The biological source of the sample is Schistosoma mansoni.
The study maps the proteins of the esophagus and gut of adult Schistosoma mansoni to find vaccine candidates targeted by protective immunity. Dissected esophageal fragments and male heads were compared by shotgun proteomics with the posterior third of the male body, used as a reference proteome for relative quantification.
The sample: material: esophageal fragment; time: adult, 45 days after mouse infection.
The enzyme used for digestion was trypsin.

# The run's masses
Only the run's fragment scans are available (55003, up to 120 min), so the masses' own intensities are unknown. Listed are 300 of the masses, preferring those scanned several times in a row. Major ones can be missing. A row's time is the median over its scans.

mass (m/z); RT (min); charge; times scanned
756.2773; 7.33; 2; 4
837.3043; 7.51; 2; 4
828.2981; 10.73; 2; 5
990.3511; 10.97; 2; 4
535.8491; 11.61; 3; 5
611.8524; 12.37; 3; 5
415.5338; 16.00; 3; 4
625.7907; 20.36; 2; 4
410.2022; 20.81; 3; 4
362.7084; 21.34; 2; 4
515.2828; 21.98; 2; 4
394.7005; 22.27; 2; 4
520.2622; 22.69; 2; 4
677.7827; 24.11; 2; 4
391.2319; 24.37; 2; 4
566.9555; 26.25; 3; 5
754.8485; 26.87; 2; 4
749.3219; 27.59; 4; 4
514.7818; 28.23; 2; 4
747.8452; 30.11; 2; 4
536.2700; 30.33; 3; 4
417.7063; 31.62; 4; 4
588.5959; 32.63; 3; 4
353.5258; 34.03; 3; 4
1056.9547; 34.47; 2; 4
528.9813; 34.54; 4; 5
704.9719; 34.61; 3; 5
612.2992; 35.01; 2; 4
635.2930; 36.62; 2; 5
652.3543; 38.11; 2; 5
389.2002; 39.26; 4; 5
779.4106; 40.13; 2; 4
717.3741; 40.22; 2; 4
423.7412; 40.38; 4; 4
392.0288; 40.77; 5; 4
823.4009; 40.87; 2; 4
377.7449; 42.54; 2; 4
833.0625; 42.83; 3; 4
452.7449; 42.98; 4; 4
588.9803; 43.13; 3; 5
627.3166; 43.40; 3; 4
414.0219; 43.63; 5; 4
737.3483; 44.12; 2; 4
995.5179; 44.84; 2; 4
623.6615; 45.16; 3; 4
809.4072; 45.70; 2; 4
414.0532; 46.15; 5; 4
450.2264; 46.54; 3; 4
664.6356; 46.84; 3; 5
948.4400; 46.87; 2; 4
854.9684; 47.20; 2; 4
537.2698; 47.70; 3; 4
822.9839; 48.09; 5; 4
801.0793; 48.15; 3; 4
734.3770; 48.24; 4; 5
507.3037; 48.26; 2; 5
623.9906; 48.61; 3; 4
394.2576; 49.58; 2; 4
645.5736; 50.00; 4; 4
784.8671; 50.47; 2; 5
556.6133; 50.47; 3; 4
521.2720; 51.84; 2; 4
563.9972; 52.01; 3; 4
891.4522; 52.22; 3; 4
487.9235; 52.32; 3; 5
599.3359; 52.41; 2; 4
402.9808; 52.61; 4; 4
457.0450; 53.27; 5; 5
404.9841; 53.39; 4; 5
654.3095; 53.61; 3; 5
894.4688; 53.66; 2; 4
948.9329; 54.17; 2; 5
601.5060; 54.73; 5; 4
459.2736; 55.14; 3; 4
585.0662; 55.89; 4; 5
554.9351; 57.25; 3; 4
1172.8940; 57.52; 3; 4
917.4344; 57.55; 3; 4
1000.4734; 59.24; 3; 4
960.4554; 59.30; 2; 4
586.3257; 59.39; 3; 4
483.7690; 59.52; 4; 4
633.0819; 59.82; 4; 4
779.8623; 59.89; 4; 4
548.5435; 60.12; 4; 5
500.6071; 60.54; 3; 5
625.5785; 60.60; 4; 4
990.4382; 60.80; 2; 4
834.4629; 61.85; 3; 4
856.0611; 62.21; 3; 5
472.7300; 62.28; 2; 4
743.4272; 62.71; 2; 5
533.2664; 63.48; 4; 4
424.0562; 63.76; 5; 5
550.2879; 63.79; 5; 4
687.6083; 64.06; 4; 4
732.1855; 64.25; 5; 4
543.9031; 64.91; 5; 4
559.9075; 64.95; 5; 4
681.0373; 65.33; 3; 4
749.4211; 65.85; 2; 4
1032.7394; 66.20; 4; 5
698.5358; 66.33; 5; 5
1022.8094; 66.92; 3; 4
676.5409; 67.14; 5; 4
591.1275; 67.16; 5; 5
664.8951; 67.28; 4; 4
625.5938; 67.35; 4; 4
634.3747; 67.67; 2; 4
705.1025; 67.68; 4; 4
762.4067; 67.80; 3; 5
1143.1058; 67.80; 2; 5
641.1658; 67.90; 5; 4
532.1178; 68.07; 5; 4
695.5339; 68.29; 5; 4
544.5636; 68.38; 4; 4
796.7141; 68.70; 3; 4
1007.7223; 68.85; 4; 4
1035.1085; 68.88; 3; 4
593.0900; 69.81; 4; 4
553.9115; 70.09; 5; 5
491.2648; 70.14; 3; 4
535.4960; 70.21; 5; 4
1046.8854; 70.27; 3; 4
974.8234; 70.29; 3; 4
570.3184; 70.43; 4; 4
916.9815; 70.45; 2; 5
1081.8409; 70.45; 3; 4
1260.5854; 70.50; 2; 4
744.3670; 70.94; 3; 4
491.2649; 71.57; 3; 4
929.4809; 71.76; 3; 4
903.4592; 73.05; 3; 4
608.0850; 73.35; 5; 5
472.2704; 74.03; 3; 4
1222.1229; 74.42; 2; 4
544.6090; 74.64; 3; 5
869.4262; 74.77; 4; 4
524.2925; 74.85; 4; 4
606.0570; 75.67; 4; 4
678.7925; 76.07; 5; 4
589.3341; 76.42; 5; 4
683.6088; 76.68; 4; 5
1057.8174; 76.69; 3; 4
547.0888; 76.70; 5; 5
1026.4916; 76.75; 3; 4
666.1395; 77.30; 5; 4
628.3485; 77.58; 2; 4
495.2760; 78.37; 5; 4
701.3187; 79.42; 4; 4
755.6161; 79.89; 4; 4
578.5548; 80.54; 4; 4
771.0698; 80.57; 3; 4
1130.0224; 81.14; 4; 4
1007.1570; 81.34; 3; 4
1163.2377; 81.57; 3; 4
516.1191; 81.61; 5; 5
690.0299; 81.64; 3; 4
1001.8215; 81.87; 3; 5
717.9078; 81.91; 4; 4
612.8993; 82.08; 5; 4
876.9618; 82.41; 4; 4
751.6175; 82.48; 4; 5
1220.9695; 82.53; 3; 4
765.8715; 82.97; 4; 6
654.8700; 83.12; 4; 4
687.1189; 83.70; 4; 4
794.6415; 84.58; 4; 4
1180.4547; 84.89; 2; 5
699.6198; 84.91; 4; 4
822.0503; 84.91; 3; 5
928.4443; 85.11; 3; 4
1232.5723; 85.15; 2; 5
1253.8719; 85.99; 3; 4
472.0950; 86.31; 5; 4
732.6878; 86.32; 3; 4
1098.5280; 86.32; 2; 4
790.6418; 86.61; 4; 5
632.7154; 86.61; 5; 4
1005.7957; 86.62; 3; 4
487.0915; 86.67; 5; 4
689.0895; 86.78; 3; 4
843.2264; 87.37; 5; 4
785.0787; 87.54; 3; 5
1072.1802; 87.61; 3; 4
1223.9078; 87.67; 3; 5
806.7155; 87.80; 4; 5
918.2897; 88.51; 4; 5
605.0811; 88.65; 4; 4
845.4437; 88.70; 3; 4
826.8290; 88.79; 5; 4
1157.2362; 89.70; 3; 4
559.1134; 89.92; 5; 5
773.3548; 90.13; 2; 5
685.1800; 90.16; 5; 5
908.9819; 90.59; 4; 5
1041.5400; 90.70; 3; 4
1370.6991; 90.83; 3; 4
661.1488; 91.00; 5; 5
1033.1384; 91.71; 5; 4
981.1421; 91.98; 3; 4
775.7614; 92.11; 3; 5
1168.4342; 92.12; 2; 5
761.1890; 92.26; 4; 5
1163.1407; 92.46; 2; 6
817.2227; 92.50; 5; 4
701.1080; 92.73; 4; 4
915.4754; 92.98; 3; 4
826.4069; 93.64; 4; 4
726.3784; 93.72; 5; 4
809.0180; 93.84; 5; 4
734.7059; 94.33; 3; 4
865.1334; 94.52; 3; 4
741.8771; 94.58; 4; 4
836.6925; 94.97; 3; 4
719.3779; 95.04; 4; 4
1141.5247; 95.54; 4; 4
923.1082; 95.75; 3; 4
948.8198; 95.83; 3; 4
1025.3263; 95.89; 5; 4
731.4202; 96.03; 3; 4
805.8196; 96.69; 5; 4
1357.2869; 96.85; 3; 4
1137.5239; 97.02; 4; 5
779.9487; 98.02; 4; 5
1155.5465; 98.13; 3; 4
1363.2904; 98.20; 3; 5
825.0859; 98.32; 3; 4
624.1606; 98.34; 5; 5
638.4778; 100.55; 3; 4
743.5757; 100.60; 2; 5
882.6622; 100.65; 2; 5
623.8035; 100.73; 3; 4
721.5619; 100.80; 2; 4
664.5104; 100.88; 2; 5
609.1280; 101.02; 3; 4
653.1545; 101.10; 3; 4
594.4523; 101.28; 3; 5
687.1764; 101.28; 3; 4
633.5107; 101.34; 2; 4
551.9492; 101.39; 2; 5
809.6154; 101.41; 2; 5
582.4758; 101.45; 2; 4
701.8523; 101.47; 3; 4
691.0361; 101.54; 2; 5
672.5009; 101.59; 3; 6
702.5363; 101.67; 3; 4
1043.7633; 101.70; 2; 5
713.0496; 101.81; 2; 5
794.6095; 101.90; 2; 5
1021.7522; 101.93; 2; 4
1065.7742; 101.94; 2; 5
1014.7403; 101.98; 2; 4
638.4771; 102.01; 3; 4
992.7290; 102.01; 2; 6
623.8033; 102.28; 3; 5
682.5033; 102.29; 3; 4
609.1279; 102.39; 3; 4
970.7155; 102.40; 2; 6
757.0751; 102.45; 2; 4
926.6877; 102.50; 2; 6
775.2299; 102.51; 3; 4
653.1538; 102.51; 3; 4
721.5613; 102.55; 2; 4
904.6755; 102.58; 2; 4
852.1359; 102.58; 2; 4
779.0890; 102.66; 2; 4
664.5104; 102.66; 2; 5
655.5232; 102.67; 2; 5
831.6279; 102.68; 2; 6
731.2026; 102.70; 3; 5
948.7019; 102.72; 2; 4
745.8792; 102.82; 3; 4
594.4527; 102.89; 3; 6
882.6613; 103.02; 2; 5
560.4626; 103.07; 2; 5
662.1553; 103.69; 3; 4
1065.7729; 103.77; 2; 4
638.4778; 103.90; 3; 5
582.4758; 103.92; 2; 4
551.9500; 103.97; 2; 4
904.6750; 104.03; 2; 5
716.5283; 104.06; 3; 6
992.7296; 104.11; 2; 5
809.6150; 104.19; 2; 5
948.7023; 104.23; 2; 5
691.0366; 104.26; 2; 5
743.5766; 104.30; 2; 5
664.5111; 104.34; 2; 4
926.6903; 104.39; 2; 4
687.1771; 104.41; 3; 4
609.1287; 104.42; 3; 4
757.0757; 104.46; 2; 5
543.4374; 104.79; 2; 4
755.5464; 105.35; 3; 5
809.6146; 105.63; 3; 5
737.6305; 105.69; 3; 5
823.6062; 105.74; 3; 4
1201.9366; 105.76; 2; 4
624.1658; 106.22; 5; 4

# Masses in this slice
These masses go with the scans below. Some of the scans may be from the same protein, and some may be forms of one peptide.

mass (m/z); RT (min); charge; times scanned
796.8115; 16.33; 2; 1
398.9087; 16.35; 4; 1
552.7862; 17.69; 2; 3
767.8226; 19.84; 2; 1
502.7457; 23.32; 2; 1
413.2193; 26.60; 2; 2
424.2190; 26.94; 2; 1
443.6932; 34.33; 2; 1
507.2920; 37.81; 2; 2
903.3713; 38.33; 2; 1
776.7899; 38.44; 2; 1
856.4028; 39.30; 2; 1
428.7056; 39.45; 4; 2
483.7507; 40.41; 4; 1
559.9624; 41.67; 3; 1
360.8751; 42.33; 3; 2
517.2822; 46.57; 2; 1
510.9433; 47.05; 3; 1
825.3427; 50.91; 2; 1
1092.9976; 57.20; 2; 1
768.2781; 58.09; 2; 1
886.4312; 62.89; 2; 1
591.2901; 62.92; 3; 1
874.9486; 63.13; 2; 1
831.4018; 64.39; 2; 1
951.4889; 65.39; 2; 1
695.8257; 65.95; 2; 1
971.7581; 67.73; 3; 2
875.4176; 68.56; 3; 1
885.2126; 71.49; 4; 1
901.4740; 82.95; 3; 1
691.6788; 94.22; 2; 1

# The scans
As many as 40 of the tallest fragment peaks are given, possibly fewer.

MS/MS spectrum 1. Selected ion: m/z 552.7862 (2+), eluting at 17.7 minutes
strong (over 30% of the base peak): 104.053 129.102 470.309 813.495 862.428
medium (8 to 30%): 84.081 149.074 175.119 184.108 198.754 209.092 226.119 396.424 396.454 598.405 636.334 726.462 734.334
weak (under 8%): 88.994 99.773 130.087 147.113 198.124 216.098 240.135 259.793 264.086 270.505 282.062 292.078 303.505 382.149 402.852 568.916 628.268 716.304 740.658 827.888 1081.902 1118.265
Fragment annotation: 175.12 = y1; 470.31 = y4; 598.41 = y5; 726.46 = y6; 813.50 = y7; 292.08 = b2; 264.09 = a2; 84.08 = imm K-NH3; 104.05 = imm M
Shortlist:
* MC[+57.0215]SQKPVVR, probability 99%

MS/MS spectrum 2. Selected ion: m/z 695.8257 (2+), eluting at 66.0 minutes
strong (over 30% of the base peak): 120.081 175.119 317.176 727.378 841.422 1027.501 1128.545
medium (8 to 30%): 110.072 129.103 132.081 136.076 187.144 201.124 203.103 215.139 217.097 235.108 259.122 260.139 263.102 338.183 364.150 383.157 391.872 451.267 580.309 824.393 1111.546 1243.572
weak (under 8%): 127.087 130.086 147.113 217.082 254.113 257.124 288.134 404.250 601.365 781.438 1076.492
Fragment annotation: 175.12 = y1; 338.18 = y2; 451.27 = y3; 580.31 = y4; 727.38 = y5; 841.42 = y6; 1027.50 = y7; 1128.55 = y8; 1243.57 = y9; 263.10 = b2; 364.15 = b3; 824.39 = y6-NH3; 235.11 = a2; 217.08 = internal DT; 260.14 = internal TW-CO; 288.13 = internal TW; 120.08 = imm F; 136.08 = imm Y
Shortlist:
* FDTWNFELYR, probability 99%

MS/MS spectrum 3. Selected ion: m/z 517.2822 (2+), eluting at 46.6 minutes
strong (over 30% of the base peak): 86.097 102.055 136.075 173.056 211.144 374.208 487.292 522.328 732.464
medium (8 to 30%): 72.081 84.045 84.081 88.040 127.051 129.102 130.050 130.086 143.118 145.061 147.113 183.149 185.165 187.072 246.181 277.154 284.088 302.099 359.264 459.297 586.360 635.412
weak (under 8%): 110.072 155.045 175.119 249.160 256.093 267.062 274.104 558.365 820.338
Fragment annotation: 147.11 = y1; 246.18 = y2; 359.26 = y3; 522.33 = y4; 635.41 = y5; 732.46 = y6; 173.06 = b2; 302.10 = b3; 129.10 = y1-H2O; 130.09 = y1-NH3; 155.05 = b2-H2O; 284.09 = b3-H2O; 88.04 = a1; 145.06 = a2; 274.10 = a3; 183.15 = internal PL-CO; 187.07 = internal GE; 211.14 = internal PL; 249.16 = internal LY-CO; 277.15 = internal LY; 374.21 = internal PLY; 487.29 = internal PLYI; 586.36 = internal PLYIV; 72.08 = imm V; 84.05 = imm E-H2O; 84.08 = imm K-NH3; 86.10 = imm L/I; 102.06 = imm E; 136.08 = imm Y
Shortlist:
* DGEPLYIVK, probability 99%

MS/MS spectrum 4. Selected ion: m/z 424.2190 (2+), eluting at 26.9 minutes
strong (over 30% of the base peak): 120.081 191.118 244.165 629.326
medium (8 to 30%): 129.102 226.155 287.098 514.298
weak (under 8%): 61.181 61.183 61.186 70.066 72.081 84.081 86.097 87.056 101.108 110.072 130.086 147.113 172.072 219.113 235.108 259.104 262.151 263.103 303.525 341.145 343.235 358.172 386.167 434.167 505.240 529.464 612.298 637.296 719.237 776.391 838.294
Fragment annotation: 147.11 = y1; 244.17 = y2; 343.24 = y3; 514.30 = y5; 629.33 = y6; 776.39 = y7; 219.11 = b2; 129.10 = y1-H2O; 130.09 = y1-NH3; 226.16 = y2-H2O; 612.30 = y6-NH3; 191.12 = a2; 172.07 = internal GN; 235.11 = internal FD-CO; 263.10 = internal FD; 287.10 = internal DGN; 386.17 = internal DGNV; 434.17 = internal FDGN; 70.07 = imm P; 72.08 = imm V; 84.08 = imm K-NH3; 87.06 = imm N; 101.11 = imm K; 120.08 = imm F
Shortlist:
* AFDGNVPK, probability 99%

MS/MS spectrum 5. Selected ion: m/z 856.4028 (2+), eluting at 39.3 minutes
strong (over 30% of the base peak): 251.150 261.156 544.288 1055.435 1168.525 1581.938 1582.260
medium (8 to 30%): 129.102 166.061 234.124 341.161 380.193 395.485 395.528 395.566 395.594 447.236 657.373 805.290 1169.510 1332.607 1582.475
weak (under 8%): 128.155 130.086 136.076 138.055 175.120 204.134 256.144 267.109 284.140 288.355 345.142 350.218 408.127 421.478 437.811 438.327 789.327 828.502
Fragment annotation: 204.13 = y2; 261.16 = y3; 447.24 = y4; 544.29 = y5; 657.37 = y6; 1332.61 = y12; 251.15 = b2; 380.19 = b3; 1055.44 = b9; 1168.53 = b10; 129.10 = y1-H2O; 130.09 = y1-NH3; 256.14 = internal PW-CO; 267.11 = internal HE; 284.14 = internal PW; 341.16 = internal PWG; 136.08 = imm Y
Shortlist:
* LHEGHSC[+57.0215]AYLPWGGK, probability 99%

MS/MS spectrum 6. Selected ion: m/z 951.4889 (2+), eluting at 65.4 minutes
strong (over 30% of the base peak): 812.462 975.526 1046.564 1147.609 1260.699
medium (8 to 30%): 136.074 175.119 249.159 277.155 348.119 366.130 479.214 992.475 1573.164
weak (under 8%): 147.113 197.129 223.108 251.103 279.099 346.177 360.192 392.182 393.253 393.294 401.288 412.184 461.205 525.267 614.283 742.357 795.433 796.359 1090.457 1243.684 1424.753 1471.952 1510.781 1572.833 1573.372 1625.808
Fragment annotation: 175.12 = y1; 401.29 = y3; 812.46 = y7; 975.53 = y8; 1046.56 = y9; 1147.61 = y10; 1260.70 = y11; 1510.78 = y13; 1625.81 = y14; 277.16 = b2; 392.18 = b3; 479.21 = b4; 795.43 = y7-NH3; 461.21 = b4-H2O; 249.16 = a2; 223.11 = internal SY-CO; 251.10 = internal SY; 279.10 = internal YD; 348.12 = internal YDS-H2O; 366.13 = internal YDS; 412.18 = internal PANE; 525.27 = internal PANEL; 136.07 = imm Y
Shortlist:
* LYDSYLTAYPANELIR, probability 99%

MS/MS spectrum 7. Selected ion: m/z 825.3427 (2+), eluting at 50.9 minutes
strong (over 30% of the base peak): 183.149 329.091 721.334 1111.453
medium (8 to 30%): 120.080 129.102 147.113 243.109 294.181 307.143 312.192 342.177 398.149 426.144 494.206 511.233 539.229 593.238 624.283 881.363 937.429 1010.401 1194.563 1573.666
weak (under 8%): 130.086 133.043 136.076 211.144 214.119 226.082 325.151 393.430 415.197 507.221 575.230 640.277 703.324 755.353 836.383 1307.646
Fragment annotation: 147.11 = y1; 307.14 = y2; 624.28 = y5; 721.33 = y6; 881.36 = y7; 1010.40 = y8; 1111.45 = y9; 329.09 = b3; 426.14 = b4; 539.23 = b5; 640.28 = b6; 129.10 = y1-H2O; 130.09 = y1-NH3; 398.15 = a4; 511.23 = a5; 183.15 = internal PI-CO; 211.14 = internal PI; 294.18 = internal PIT-H2O; 312.19 = internal PIT; 415.20 = internal PPGY; 575.23 = internal PPGYC[+57.0215]; 133.04 = imm C(cam); 136.08 = imm Y
Shortlist:
* C[+39.9949]ANPITEC[+57.0215]PPGYC[+57.0215]K, probability 70%
* other, probability 30%

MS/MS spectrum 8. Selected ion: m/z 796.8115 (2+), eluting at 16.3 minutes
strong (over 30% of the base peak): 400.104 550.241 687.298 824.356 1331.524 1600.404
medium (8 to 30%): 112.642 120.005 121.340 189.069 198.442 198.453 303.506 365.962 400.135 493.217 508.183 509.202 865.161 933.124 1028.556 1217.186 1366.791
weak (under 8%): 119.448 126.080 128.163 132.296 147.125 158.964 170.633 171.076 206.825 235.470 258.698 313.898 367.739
Fragment annotation: 493.22 = y4; 550.24 = y5; 687.30 = y6; 824.36 = y7; 1331.52 = y11; 508.18 = internal PSYC[+57.0215]
Shortlist:
* C[+57.0215]TPSYC[+57.0215]HHGGTC[+57.0215]R, probability 90%

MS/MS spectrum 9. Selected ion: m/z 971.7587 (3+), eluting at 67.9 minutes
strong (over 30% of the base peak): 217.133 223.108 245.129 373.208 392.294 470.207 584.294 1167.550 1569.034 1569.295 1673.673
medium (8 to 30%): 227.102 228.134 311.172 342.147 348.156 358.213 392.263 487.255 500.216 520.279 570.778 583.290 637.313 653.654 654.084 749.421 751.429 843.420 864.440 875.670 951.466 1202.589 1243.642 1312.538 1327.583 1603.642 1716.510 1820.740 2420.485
Fragment annotation: 373.21 = y3; 520.28 = y4; 749.42 = y6; 864.44 = y7; 951.47 = y8; 1167.55 = y10; 1327.58 = y11; 1673.67 = y14; 1820.74 = y15; 348.16 = b3; 223.11 = a2; 358.21 = internal PFL; 487.26 = internal PFLE
Shortlist:
* SYPFLEELNFAC[+57.0215]DC[+57.0215]SESDKTFPEK, probability 90%

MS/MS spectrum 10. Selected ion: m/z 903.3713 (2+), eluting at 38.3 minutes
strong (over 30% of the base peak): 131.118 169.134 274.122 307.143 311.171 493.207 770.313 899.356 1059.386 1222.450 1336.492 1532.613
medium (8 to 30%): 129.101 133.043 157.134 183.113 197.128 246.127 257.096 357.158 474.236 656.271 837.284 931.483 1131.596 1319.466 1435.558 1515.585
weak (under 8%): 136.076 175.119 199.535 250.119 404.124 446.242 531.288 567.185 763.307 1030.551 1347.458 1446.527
Fragment annotation: 307.14 = y2; 493.21 = y4; 656.27 = y5; 770.31 = y6; 899.36 = y7; 1059.39 = y8; 1222.45 = y9; 1336.49 = y10; 1435.56 = y11; 1532.61 = y12; 274.12 = b2; 129.10 = y1-H2O; 1319.47 = y10-NH3; 1515.59 = y12-NH3; 246.13 = a2; 169.13 = internal PV-CO; 197.13 = internal PV; 311.17 = internal PVN; 357.16 = internal C[+57.0215]PV; 404.12 = internal C[+57.0215]EN; 474.24 = internal PVNY; 567.19 = internal NYC[+57.0215]E; 763.31 = internal PVNYC[+57.0215]E; 133.04 = imm C(cam); 136.08 = imm Y
Shortlist:
* IC[+57.0215]PVNYC[+57.0215]ENYGEC[+57.0215]K, probability 99%

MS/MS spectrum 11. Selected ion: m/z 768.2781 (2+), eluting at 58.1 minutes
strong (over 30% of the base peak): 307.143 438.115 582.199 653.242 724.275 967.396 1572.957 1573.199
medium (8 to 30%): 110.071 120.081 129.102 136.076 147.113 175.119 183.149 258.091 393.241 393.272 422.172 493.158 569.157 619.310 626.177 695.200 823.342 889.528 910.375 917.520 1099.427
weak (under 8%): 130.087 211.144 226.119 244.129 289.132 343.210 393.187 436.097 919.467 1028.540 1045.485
Fragment annotation: 147.11 = y1; 307.14 = y2; 422.17 = y3; 582.20 = y4; 653.24 = y5; 724.28 = y6; 823.34 = y7; 910.38 = y8; 967.40 = y9; 438.12 = b3; 569.16 = b4; 626.18 = b5; 129.10 = y1-H2O; 130.09 = y1-NH3; 289.13 = y2-H2O; 695.20 = b6-H2O; 226.12 = internal GSV-H2O; 244.13 = internal GSV; 436.10 = internal C[+57.0215]DC[+57.0215]; 136.08 = imm Y
Shortlist:
* C[+39.9949]YMMGSVAAC[+57.0215]DC[+57.0215]K, probability 70%
* other, probability 30%

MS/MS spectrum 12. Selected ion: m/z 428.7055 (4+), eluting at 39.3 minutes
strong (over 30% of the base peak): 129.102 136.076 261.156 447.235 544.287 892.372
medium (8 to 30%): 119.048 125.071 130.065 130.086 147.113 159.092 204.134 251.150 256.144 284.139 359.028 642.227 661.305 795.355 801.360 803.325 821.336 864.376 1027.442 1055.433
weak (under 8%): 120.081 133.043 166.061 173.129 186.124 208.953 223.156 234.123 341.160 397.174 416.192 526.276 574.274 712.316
Same neutral mass as scan 5, in a different charge state and at about the same time. Shared peaks include scan 5's b2, b9, y2, y3, y4 and y5.
Fragment annotation: 147.11 = y1; 204.13 = y2; 261.16 = y3; 447.24 = y4; 544.29 = y5; 251.15 = b2; 574.27 = b5; 661.31 = b6; 821.34 = b7; 892.37 = b8; 1055.43 = b9; 129.10 = y1-H2O; 130.09 = y1-NH3; 186.12 = y2-H2O; 803.33 = b7-H2O; 223.16 = a2; 864.38 = a8; 1027.44 = a9; 256.14 = internal PW-CO; 284.14 = internal PW; 341.16 = internal PWG; 133.04 = imm C(cam); 136.08 = imm Y; 159.09 = imm W
Shortlist:
* LHEGHSC[+57.0215]AYLPWGGK, probability 99%

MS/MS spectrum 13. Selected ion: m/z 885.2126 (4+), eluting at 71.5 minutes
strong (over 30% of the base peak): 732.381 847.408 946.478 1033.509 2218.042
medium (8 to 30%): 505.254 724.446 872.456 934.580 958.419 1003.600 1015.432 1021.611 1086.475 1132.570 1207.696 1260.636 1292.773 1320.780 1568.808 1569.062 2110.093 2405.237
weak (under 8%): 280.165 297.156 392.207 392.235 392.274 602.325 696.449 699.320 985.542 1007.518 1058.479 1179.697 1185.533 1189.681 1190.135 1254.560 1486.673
Fragment annotation: 505.25 = y4; 732.38 = y6; 847.41 = y7; 946.48 = y8; 1033.51 = y9; 1132.57 = y10; 1260.64 = y12; 2218.04 = y21; 724.45 = b7; 934.58 = b9; 1021.61 = b10; 1207.70 = b11; 1320.78 = b12; 2110.09 = b19; 1003.60 = b10-H2O; 1189.68 = b11-H2O; 696.45 = a7; 1179.70 = a11; 297.16 = internal PAGA
Shortlist:
* VGRGLQIPLSWIPGRDGFC[+57.0215]PAGAVSVDNIC[+57.0215]VAR, probability 90%

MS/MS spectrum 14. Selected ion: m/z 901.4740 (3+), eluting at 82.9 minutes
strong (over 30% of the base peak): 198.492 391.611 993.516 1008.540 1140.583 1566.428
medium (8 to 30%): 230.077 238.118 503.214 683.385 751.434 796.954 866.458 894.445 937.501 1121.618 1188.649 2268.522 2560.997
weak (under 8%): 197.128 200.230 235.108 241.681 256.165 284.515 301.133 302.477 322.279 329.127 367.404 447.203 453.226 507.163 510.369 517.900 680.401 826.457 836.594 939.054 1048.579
Fragment annotation: 680.40 = y6; 751.43 = y7; 866.46 = y8; 937.50 = y9; 1008.54 = y10; 1121.62 = y11; 230.08 = b2; 894.45 = b8; 993.52 = b9; 1140.58 = b10; 197.13 = internal VP; 256.17 = internal LAA; 329.13 = internal PAC[+57.0215]; 453.23 = internal PFHA
Shortlist:
* DNVPFHAIVFPAC[+57.0215]LLAADAGYTLVK, probability 90%

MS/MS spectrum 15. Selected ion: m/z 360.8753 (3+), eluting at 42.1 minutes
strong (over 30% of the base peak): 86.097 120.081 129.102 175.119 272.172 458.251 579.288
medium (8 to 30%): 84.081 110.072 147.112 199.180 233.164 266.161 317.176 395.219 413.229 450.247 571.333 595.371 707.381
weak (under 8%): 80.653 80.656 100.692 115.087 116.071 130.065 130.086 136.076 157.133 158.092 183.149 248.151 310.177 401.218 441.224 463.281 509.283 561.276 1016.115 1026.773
Fragment annotation: 175.12 = y1; 272.17 = y2; 458.25 = y3; 571.33 = y4; 266.16 = b2; 413.23 = b3; 158.09 = y1-NH3; 441.22 = y3-NH3; 248.15 = b2-H2O; 395.22 = b3-H2O; 84.08 = imm K-NH3; 86.10 = imm L/I; 110.07 = imm H; 120.08 = imm F
Shortlist:
* HKFPIWPR, probability 99%

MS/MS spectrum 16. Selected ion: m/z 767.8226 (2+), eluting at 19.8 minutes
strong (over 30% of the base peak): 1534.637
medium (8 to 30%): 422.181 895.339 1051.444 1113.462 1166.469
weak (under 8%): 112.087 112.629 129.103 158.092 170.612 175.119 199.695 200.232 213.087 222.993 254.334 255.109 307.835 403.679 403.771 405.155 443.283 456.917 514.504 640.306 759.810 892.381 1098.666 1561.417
Fragment annotation: 175.12 = y1; 422.18 = y3; 895.34 = y7; 1051.44 = y8; 1166.47 = y9; 640.31 = b6; 1113.46 = b10; 158.09 = y1-NH3; 405.16 = y3-NH3; 129.10 = a2; 1534.64 = p; 213.09 = internal PD; 112.09 = imm R-NH3
Shortlist:
* VGPDDRPTC[+57.0215]DC[+57.0215]SR, probability 90%

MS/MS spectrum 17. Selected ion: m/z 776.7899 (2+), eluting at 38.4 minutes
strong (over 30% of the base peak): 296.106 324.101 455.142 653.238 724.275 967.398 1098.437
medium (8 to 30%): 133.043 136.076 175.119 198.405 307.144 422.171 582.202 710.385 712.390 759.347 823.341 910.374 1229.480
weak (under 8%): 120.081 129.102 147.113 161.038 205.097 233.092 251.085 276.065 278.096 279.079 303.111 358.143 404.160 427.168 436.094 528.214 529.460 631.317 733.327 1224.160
Fragment annotation: 147.11 = y1; 307.14 = y2; 422.17 = y3; 582.20 = y4; 653.24 = y5; 724.28 = y6; 823.34 = y7; 910.37 = y8; 967.40 = y9; 1098.44 = y10; 1229.48 = y11; 324.10 = b2; 455.14 = b3; 129.10 = y1-H2O; 404.16 = y3-H2O; 133.04 = a1; 296.11 = a2; 276.07 = internal C[+57.0215]D; 303.11 = internal AAC[+57.0215]; 436.09 = internal C[+57.0215]DC[+57.0215]; 136.08 = imm Y
Shortlist:
* C[+57.0215]YMMGSVAAC[+57.0215]DC[+57.0215]K, probability 99%

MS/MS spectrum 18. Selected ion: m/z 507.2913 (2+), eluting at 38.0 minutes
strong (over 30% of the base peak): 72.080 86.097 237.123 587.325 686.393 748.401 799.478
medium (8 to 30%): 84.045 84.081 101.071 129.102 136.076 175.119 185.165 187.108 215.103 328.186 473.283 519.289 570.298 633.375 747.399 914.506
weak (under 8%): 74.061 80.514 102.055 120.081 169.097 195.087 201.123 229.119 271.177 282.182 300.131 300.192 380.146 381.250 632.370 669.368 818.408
Fragment annotation: 175.12 = y1; 473.28 = y4; 587.33 = y5; 686.39 = y6; 799.48 = y7; 914.51 = y8; 215.10 = b2; 328.19 = b3; 271.18 = y2-NH3; 570.30 = y5-NH3; 669.37 = y6-NH3; 187.11 = a2; 300.19 = a3; 201.12 = internal DL-CO; 229.12 = internal DL; 300.13 = internal NGQ; 72.08 = imm V; 84.05 = imm Q-NH3; 86.10 = imm L/I; 101.07 = imm Q
Shortlist:
* VDLVNGQIR, probability 99%
Likely also present: TYDLSGSIR [z=2] - 380.15 = b3; 519.29 = y5; 632.37 = y6; 747.40 = y7

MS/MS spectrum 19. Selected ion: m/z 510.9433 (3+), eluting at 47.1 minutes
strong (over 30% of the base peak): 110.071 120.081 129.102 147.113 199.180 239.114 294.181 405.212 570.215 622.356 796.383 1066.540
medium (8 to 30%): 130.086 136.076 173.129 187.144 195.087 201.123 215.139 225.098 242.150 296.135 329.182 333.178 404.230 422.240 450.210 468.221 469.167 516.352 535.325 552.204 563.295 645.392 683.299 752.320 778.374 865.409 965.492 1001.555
Fragment annotation: 147.11 = y1; 294.18 = y2; 422.24 = y3; 535.33 = y4; 622.36 = y5; 965.49 = y8; 1066.54 = y9; 796.38 = b7; 129.10 = y1-H2O; 130.09 = y1-NH3; 404.23 = y3-H2O; 405.21 = y3-NH3; 778.37 = b7-H2O; 199.18 = a2; 173.13 = internal IS-CO; 187.14 = internal IT-CO; 201.12 = internal IS; 215.14 = internal IT; 239.11 = internal TH; 242.15 = internal LQ; 329.18 = internal SLQ; 469.17 = internal HTDD; 110.07 = imm H; 120.08 = imm F
Shortlist:
* LITHTDDISLQFK, probability 99%
Likely also present: SHAATLETLNDQIEQLKK [z=4] - 225.10 = b2; 296.14 = b3; 468.22 = b5; 516.35 = y4; 645.39 = y5

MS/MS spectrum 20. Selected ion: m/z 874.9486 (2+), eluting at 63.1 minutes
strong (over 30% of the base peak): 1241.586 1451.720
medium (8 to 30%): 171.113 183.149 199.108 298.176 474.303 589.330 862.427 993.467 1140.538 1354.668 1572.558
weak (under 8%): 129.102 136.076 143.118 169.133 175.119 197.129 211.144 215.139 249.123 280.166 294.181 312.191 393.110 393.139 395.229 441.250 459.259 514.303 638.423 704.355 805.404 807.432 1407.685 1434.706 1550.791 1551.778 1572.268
Fragment annotation: 175.12 = y1; 474.30 = y4; 589.33 = y5; 704.36 = y6; 805.40 = y7; 862.43 = y8; 993.47 = y9; 1140.54 = y10; 1241.59 = y11; 1354.67 = y12; 1451.72 = y13; 1550.79 = y14; 199.11 = b2; 298.18 = b3; 395.23 = b4; 1434.71 = y13-NH3; 280.17 = b3-H2O; 171.11 = a2; 169.13 = internal PV-CO; 183.15 = internal PI-CO; 197.13 = internal PV; 211.14 = internal PI; 215.14 = internal IT; 249.12 = internal TF; 294.18 = internal PVP; 312.19 = internal PIT; 459.26 = internal PITF
Shortlist:
* TPVPITFMGTDDSIVR, probability 99%

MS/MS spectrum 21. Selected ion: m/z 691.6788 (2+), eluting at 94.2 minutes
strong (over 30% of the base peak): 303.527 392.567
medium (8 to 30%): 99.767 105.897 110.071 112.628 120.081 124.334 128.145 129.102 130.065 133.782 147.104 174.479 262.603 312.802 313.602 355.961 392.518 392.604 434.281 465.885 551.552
Fragment annotation: no assignments
Shortlist: unknown

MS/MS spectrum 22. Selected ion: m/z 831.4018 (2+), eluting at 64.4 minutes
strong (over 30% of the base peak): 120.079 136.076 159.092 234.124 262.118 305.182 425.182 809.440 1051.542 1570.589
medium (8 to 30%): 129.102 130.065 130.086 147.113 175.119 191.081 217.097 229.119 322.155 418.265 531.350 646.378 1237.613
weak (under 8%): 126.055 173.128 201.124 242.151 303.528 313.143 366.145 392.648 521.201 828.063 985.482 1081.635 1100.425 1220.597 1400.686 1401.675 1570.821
Fragment annotation: 147.11 = y1; 305.18 = y3; 418.27 = y4; 531.35 = y5; 646.38 = y6; 809.44 = y7; 1051.54 = y9; 1237.61 = y10; 1400.69 = y11; 262.12 = b2; 425.18 = b3; 129.10 = y1-H2O; 130.09 = y1-NH3; 1220.60 = y10-NH3; 234.12 = a2; 201.12 = internal DL-CO; 229.12 = internal DL; 521.20 = internal NQYD; 120.08 = imm F; 136.08 = imm Y; 159.09 = imm W
Shortlist:
* NFYWNQYDLIGTK, probability 99%

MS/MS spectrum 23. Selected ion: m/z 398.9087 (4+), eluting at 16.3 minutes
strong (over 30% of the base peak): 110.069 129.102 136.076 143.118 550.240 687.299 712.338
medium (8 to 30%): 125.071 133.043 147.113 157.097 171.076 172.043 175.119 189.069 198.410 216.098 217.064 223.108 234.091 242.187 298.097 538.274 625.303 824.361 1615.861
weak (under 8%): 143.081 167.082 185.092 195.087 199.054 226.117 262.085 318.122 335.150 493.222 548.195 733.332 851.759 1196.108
The same neutral mass as scan 8, in a different charge state and at about the same time. The peaks in common include scan 8's y4, y5, y6 and y7.
Fragment annotation: 175.12 = y1; 335.15 = y2; 493.22 = y4; 550.24 = y5; 687.30 = y6; 824.36 = y7; 262.09 = b2; 318.12 = y2-NH3; 133.04 = a1; 234.09 = a2; 157.10 = internal PS-CO; 167.08 = internal PS-H2O; 185.09 = internal PS; 195.09 = internal HG; 216.10 = internal GGT; 298.10 = internal C[+57.0215]H; 548.20 = internal SYC[+57.0215]H; 136.08 = imm Y
Shortlist:
* C[+57.0215]TPSYC[+57.0215]HHGGTC[+57.0215]R, probability 99%

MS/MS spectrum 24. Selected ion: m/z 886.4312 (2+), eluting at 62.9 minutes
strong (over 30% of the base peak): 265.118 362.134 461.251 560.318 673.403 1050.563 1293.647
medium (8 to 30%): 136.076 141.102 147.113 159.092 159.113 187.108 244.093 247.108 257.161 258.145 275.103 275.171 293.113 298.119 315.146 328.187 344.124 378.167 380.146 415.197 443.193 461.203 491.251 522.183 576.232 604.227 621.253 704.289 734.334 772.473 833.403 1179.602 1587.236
Fragment annotation: 147.11 = y1; 275.17 = y2; 461.25 = y3; 560.32 = y4; 673.40 = y5; 772.47 = y6; 1050.56 = y8; 1179.60 = y9; 1293.65 = y10; 293.11 = b2; 380.15 = b3; 257.16 = y2-H2O; 258.15 = y2-NH3; 275.10 = b2-H2O; 362.13 = b3-H2O; 461.20 = b4-H2O; 576.23 = b5-NH3; 704.29 = b6-H2O; 265.12 = a2; 159.11 = internal SV-CO; 187.11 = internal SV; 244.09 = internal NE; 315.15 = internal WQ; 328.19 = internal DVL; 378.17 = internal YDV; 491.25 = internal YDVL; 522.18 = internal NEYD; 136.08 = imm Y; 159.09 = imm W
Shortlist:
* EYSVNEYDVLVWQK, probability 99%

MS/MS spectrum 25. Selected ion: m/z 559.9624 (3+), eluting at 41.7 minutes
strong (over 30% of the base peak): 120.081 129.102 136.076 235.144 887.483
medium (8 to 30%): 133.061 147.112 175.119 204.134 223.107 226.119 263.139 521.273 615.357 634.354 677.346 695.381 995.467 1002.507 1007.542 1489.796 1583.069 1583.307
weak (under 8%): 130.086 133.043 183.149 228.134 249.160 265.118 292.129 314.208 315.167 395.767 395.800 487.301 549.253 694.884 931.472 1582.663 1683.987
Fragment annotation: 147.11 = y1; 204.13 = y2; 549.25 = y5; 677.35 = y6; 887.48 = y8; 1002.51 = y9; 263.14 = b2; 129.10 = y1-H2O; 130.09 = y1-NH3; 315.17 = y3-H2O; 235.14 = a2; 228.13 = internal LGG; 136.08 = imm Y
Shortlist:
* VYLGGSVDPIKDTEGK, probability 90%
Likely also present: KTGAYLFDC[+57.0215]SYTPQRPGTHQVNVR [z=5] - 175.12 = y1; 487.30 = y4; 521.27 = b5; 615.36 = y5; 634.35 = b6; 1007.54 = y9; 1489.80 = y13

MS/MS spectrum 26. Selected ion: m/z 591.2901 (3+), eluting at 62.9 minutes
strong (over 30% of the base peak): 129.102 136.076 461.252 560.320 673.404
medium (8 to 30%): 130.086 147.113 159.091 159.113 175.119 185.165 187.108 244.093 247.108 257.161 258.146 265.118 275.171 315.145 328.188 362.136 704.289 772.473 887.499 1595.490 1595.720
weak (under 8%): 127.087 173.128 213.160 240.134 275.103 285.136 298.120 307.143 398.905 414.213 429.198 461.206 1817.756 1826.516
The same neutral mass as scan 24, at another charge and at about the same time. The peaks in common include scan 24's y1, y2, y3, y4, y5 and y6.
Fragment annotation: 147.11 = y1; 275.17 = y2; 461.25 = y3; 560.32 = y4; 673.40 = y5; 772.47 = y6; 887.50 = y7; 129.10 = y1-H2O; 130.09 = y1-NH3; 257.16 = y2-H2O; 258.15 = y2-NH3; 275.10 = b2-H2O; 362.14 = b3-H2O; 461.21 = b4-H2O; 704.29 = b6-H2O; 265.12 = a2; 159.11 = internal SV-CO; 185.17 = internal VL-CO; 187.11 = internal SV; 213.16 = internal VL; 244.09 = internal NE; 315.15 = internal WQ; 328.19 = internal DVL; 414.21 = internal VWQ; 136.08 = imm Y; 159.09 = imm W
Shortlist:
* EYSVNEYDVLVWQK, probability 99%

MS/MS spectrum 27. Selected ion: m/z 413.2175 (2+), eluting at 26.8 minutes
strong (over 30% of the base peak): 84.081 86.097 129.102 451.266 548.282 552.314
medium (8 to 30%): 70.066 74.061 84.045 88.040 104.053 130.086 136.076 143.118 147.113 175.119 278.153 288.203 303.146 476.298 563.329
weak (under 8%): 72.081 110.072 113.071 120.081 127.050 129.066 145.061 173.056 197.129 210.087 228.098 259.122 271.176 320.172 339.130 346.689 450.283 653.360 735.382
Fragment annotation: no assignments
Shortlist: not identified

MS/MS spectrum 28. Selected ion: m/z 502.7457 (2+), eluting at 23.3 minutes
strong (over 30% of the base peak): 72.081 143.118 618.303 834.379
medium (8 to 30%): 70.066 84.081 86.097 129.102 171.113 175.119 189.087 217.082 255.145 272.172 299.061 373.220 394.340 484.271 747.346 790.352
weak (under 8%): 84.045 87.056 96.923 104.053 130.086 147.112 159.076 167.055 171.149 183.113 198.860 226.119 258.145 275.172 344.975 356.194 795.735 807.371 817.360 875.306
Fragment annotation: 175.12 = y1; 272.17 = y2; 373.22 = y3; 618.30 = y5; 747.35 = y6; 834.38 = y7; 171.11 = b2; 258.15 = b3; 255.15 = y2-NH3; 356.19 = y3-NH3; 143.12 = a2; 189.09 = internal SE-CO; 217.08 = internal SE; 70.07 = imm P; 72.08 = imm V; 84.05 = imm E-H2O; 87.06 = imm N; 104.05 = imm M
Shortlist:
* AVSENMTPR, probability 99%

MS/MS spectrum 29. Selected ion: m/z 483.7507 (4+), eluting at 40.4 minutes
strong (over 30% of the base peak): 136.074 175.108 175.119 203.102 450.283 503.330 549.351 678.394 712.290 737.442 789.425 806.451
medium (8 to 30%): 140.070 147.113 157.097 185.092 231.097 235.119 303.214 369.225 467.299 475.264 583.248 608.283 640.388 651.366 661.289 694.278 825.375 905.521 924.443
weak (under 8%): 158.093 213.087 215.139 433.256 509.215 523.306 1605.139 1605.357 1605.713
Fragment annotation: 175.12 = y1; 303.21 = y2; 450.28 = y3; 549.35 = y4; 678.39 = y5; 806.45 = y6; 905.52 = y7; 203.10 = b2; 158.09 = y1-NH3; 433.26 = y3-NH3; 789.43 = y6-NH3; 185.09 = b2-H2O; 175.11 = a2; 213.09 = internal TE-H2O; 231.10 = internal TE
Shortlist:
* TTTDQHTEIVQEVFKR, probability 99%

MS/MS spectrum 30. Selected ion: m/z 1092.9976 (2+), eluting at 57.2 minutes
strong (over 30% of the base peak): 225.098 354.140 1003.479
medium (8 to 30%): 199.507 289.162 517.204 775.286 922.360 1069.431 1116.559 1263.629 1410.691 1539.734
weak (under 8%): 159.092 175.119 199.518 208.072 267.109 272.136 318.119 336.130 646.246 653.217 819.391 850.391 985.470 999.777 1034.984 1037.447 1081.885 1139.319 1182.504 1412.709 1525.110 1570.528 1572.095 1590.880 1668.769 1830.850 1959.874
Fragment annotation: 175.12 = y1; 289.16 = y2; 819.39 = y7; 1003.48 = y9; 1116.56 = y10; 1263.63 = y11; 1410.69 = y12; 1539.73 = y13; 1668.77 = y14; 225.10 = b2; 354.14 = b3; 517.20 = b4; 646.25 = b5; 775.29 = b6; 922.36 = b7; 1069.43 = b8; 1182.50 = b9; 272.14 = y2-NH3; 985.47 = y9-H2O; 336.13 = b3-H2O; 267.11 = internal HE
Shortlist:
* SHEYEEFFLPSSTLNDNR, probability 99%

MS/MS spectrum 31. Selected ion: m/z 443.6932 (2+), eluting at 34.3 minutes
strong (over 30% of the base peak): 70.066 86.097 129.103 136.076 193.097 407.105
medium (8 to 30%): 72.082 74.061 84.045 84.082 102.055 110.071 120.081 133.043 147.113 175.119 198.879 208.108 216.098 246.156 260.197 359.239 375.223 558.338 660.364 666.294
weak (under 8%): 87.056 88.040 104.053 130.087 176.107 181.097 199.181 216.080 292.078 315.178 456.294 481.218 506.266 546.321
Fragment annotation: 147.11 = y1; 260.20 = y2; 375.22 = y3; 506.27 = y4; 666.29 = y5; 129.10 = y1-H2O; 130.09 = y1-NH3; 193.10 = a2; 292.08 = internal C[+57.0215]M; 407.11 = internal C[+57.0215]MD; 84.08 = imm K-NH3; 86.10 = imm L/I; 88.04 = imm D; 104.05 = imm M; 133.04 = imm C(cam); 136.08 = imm Y
Shortlist:
* GYC[+57.0215]MDLK, probability 99%

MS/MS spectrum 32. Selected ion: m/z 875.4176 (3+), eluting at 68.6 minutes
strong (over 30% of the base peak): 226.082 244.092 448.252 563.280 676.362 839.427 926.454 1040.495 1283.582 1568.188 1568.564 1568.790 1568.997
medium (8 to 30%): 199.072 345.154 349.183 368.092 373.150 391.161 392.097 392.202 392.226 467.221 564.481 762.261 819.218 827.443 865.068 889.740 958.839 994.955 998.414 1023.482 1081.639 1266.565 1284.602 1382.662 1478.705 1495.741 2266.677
Fragment annotation: 349.18 = y3; 448.25 = y4; 563.28 = y5; 676.36 = y6; 839.43 = y7; 926.45 = y8; 1040.50 = y9; 1283.58 = y11; 1382.66 = y12; 1495.74 = y13; 244.09 = b2; 391.16 = b3; 1023.48 = y9-NH3; 1266.57 = y11-NH3; 1478.71 = y13-NH3; 226.08 = b2-H2O; 373.15 = b3-H2O; 998.41 = b9-H2O
Shortlist:
* ENFAGC[+57.0215]IHSILVNENSYLDVSSR, probability 99%

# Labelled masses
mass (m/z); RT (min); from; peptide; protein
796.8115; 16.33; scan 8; C[+57.0215]TPSYC[+57.0215]HHGGTC[+57.0215]R; Cell polarity protein (A0A5K4ELY6)
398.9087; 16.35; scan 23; C[+57.0215]TPSYC[+57.0215]HHGGTC[+57.0215]R; Cell polarity protein (A0A5K4ELY6)
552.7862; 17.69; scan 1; MC[+57.0215]SQKPVVR; Methionine--tRNA ligase, cytoplasmic (A0A3Q0KET6)
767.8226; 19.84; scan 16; VGPDDRPTC[+57.0215]DC[+57.0215]SR; Cell polarity protein (A0A5K4ELY6)
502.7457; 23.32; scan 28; AVSENMTPR; Methionine--tRNA ligase, cytoplasmic (A0A3Q0KET6)
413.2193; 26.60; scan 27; not assigned; -
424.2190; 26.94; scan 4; AFDGNVPK; DUF3421 domain-containing protein (A0A3Q0KSA4)
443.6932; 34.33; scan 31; GYC[+57.0215]MDLK; Cell polarity protein (A0A5K4ELY6)
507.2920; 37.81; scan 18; VDLVNGQIR; Cell polarity protein (A0A5K4ELY6)
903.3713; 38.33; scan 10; IC[+57.0215]PVNYC[+57.0215]ENYGEC[+57.0215]K; Cell polarity protein (A0A5K4ELY6)
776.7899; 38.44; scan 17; C[+57.0215]YMMGSVAAC[+57.0215]DC[+57.0215]K; Cell polarity protein (A0A5K4ELY6)
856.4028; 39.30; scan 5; LHEGHSC[+57.0215]AYLPWGGK; DUF3421 domain-containing protein (A0A3Q0KSA4)
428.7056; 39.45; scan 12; LHEGHSC[+57.0215]AYLPWGGK; DUF3421 domain-containing protein (A0A3Q0KSA4)
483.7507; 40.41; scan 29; TTTDQHTEIVQEVFKR; Methionine--tRNA ligase, cytoplasmic (A0A3Q0KET6)
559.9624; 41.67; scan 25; VYLGGSVDPIKDTEGK; Cell polarity protein (A0A5K4ELY6)
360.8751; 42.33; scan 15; HKFPIWPR; Cell polarity protein (A0A5K4ELY6)
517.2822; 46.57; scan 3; DGEPLYIVK; DUF3421 domain-containing protein (A0A3Q0KSA4)
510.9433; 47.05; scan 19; LITHTDDISLQFK; Cell polarity protein (A0A5K4ELY6)
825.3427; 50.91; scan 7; C[+39.9949]ANPITEC[+57.0215]PPGYC[+57.0215]K (uncertain); Cell polarity protein (A0A5K4ELY6), if the peptide is right
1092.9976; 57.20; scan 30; SHEYEEFFLPSSTLNDNR; Cell polarity protein (A0A5K4ELY6)
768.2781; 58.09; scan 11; C[+39.9949]YMMGSVAAC[+57.0215]DC[+57.0215]K (uncertain); Cell polarity protein (A0A5K4ELY6), if the peptide is right
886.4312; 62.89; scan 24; EYSVNEYDVLVWQK; DUF3421 domain-containing protein (A0A3Q0KSA4)
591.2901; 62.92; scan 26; EYSVNEYDVLVWQK; DUF3421 domain-containing protein (A0A3Q0KSA4)
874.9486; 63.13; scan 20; TPVPITFMGTDDSIVR; Cell polarity protein (A0A5K4ELY6)
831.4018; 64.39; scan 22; NFYWNQYDLIGTK; Cell polarity protein (A0A5K4ELY6)
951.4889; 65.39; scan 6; LYDSYLTAYPANELIR; Cell polarity protein (A0A5K4ELY6)
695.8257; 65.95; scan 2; FDTWNFELYR; Cell polarity protein (A0A5K4ELY6)
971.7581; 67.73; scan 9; SYPFLEELNFAC[+57.0215]DC[+57.0215]SESDKTFPEK; Cell polarity protein (A0A5K4ELY6)
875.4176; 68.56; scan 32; ENFAGC[+57.0215]IHSILVNENSYLDVSSR; Cell polarity protein (A0A5K4ELY6)
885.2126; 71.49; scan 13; VGRGLQIPLSWIPGRDGFC[+57.0215]PAGAVSVDNIC[+57.0215]VAR; DUF3421 domain-containing protein (A0A3Q0KSA4)
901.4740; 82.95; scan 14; DNVPFHAIVFPAC[+57.0215]LLAADAGYTLVK; Methionine--tRNA ligase, cytoplasmic (A0A3Q0KET6)
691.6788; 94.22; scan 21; not assigned; -

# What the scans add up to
- Scans 1, 14, 28 and 29: 4 peptides of Methionine--tRNA ligase, cytoplasmic (A0A3Q0KET6). These scans cover residues 107-115, 142-157, 222-230 and 344-368 of its 627 residues.
- Scans 2, 6, 8, 9, 10, 15, 16, 17, 18, 19, 20, 22, 23, 25, 30, 31 and 32: 16 peptides of Cell polarity protein (A0A5K4ELY6). These scans cover residues 515-530, 605-630, 752-774, 811-834, 870-882, 910-918, 929-946, 1023-1035, 1053-1060, 1254-1276, 1278-1290, 1367-1379 and 1431-1457 of its 2704 residues. Scans 7 and 11 may belong here too.
- Scans 3, 4, 5, 12, 13, 24 and 26: 5 peptides of DUF3421 domain-containing protein (A0A3Q0KSA4). These scans cover residues 4-36, 89-96, 106-114 and 126-154 of its 155 residues.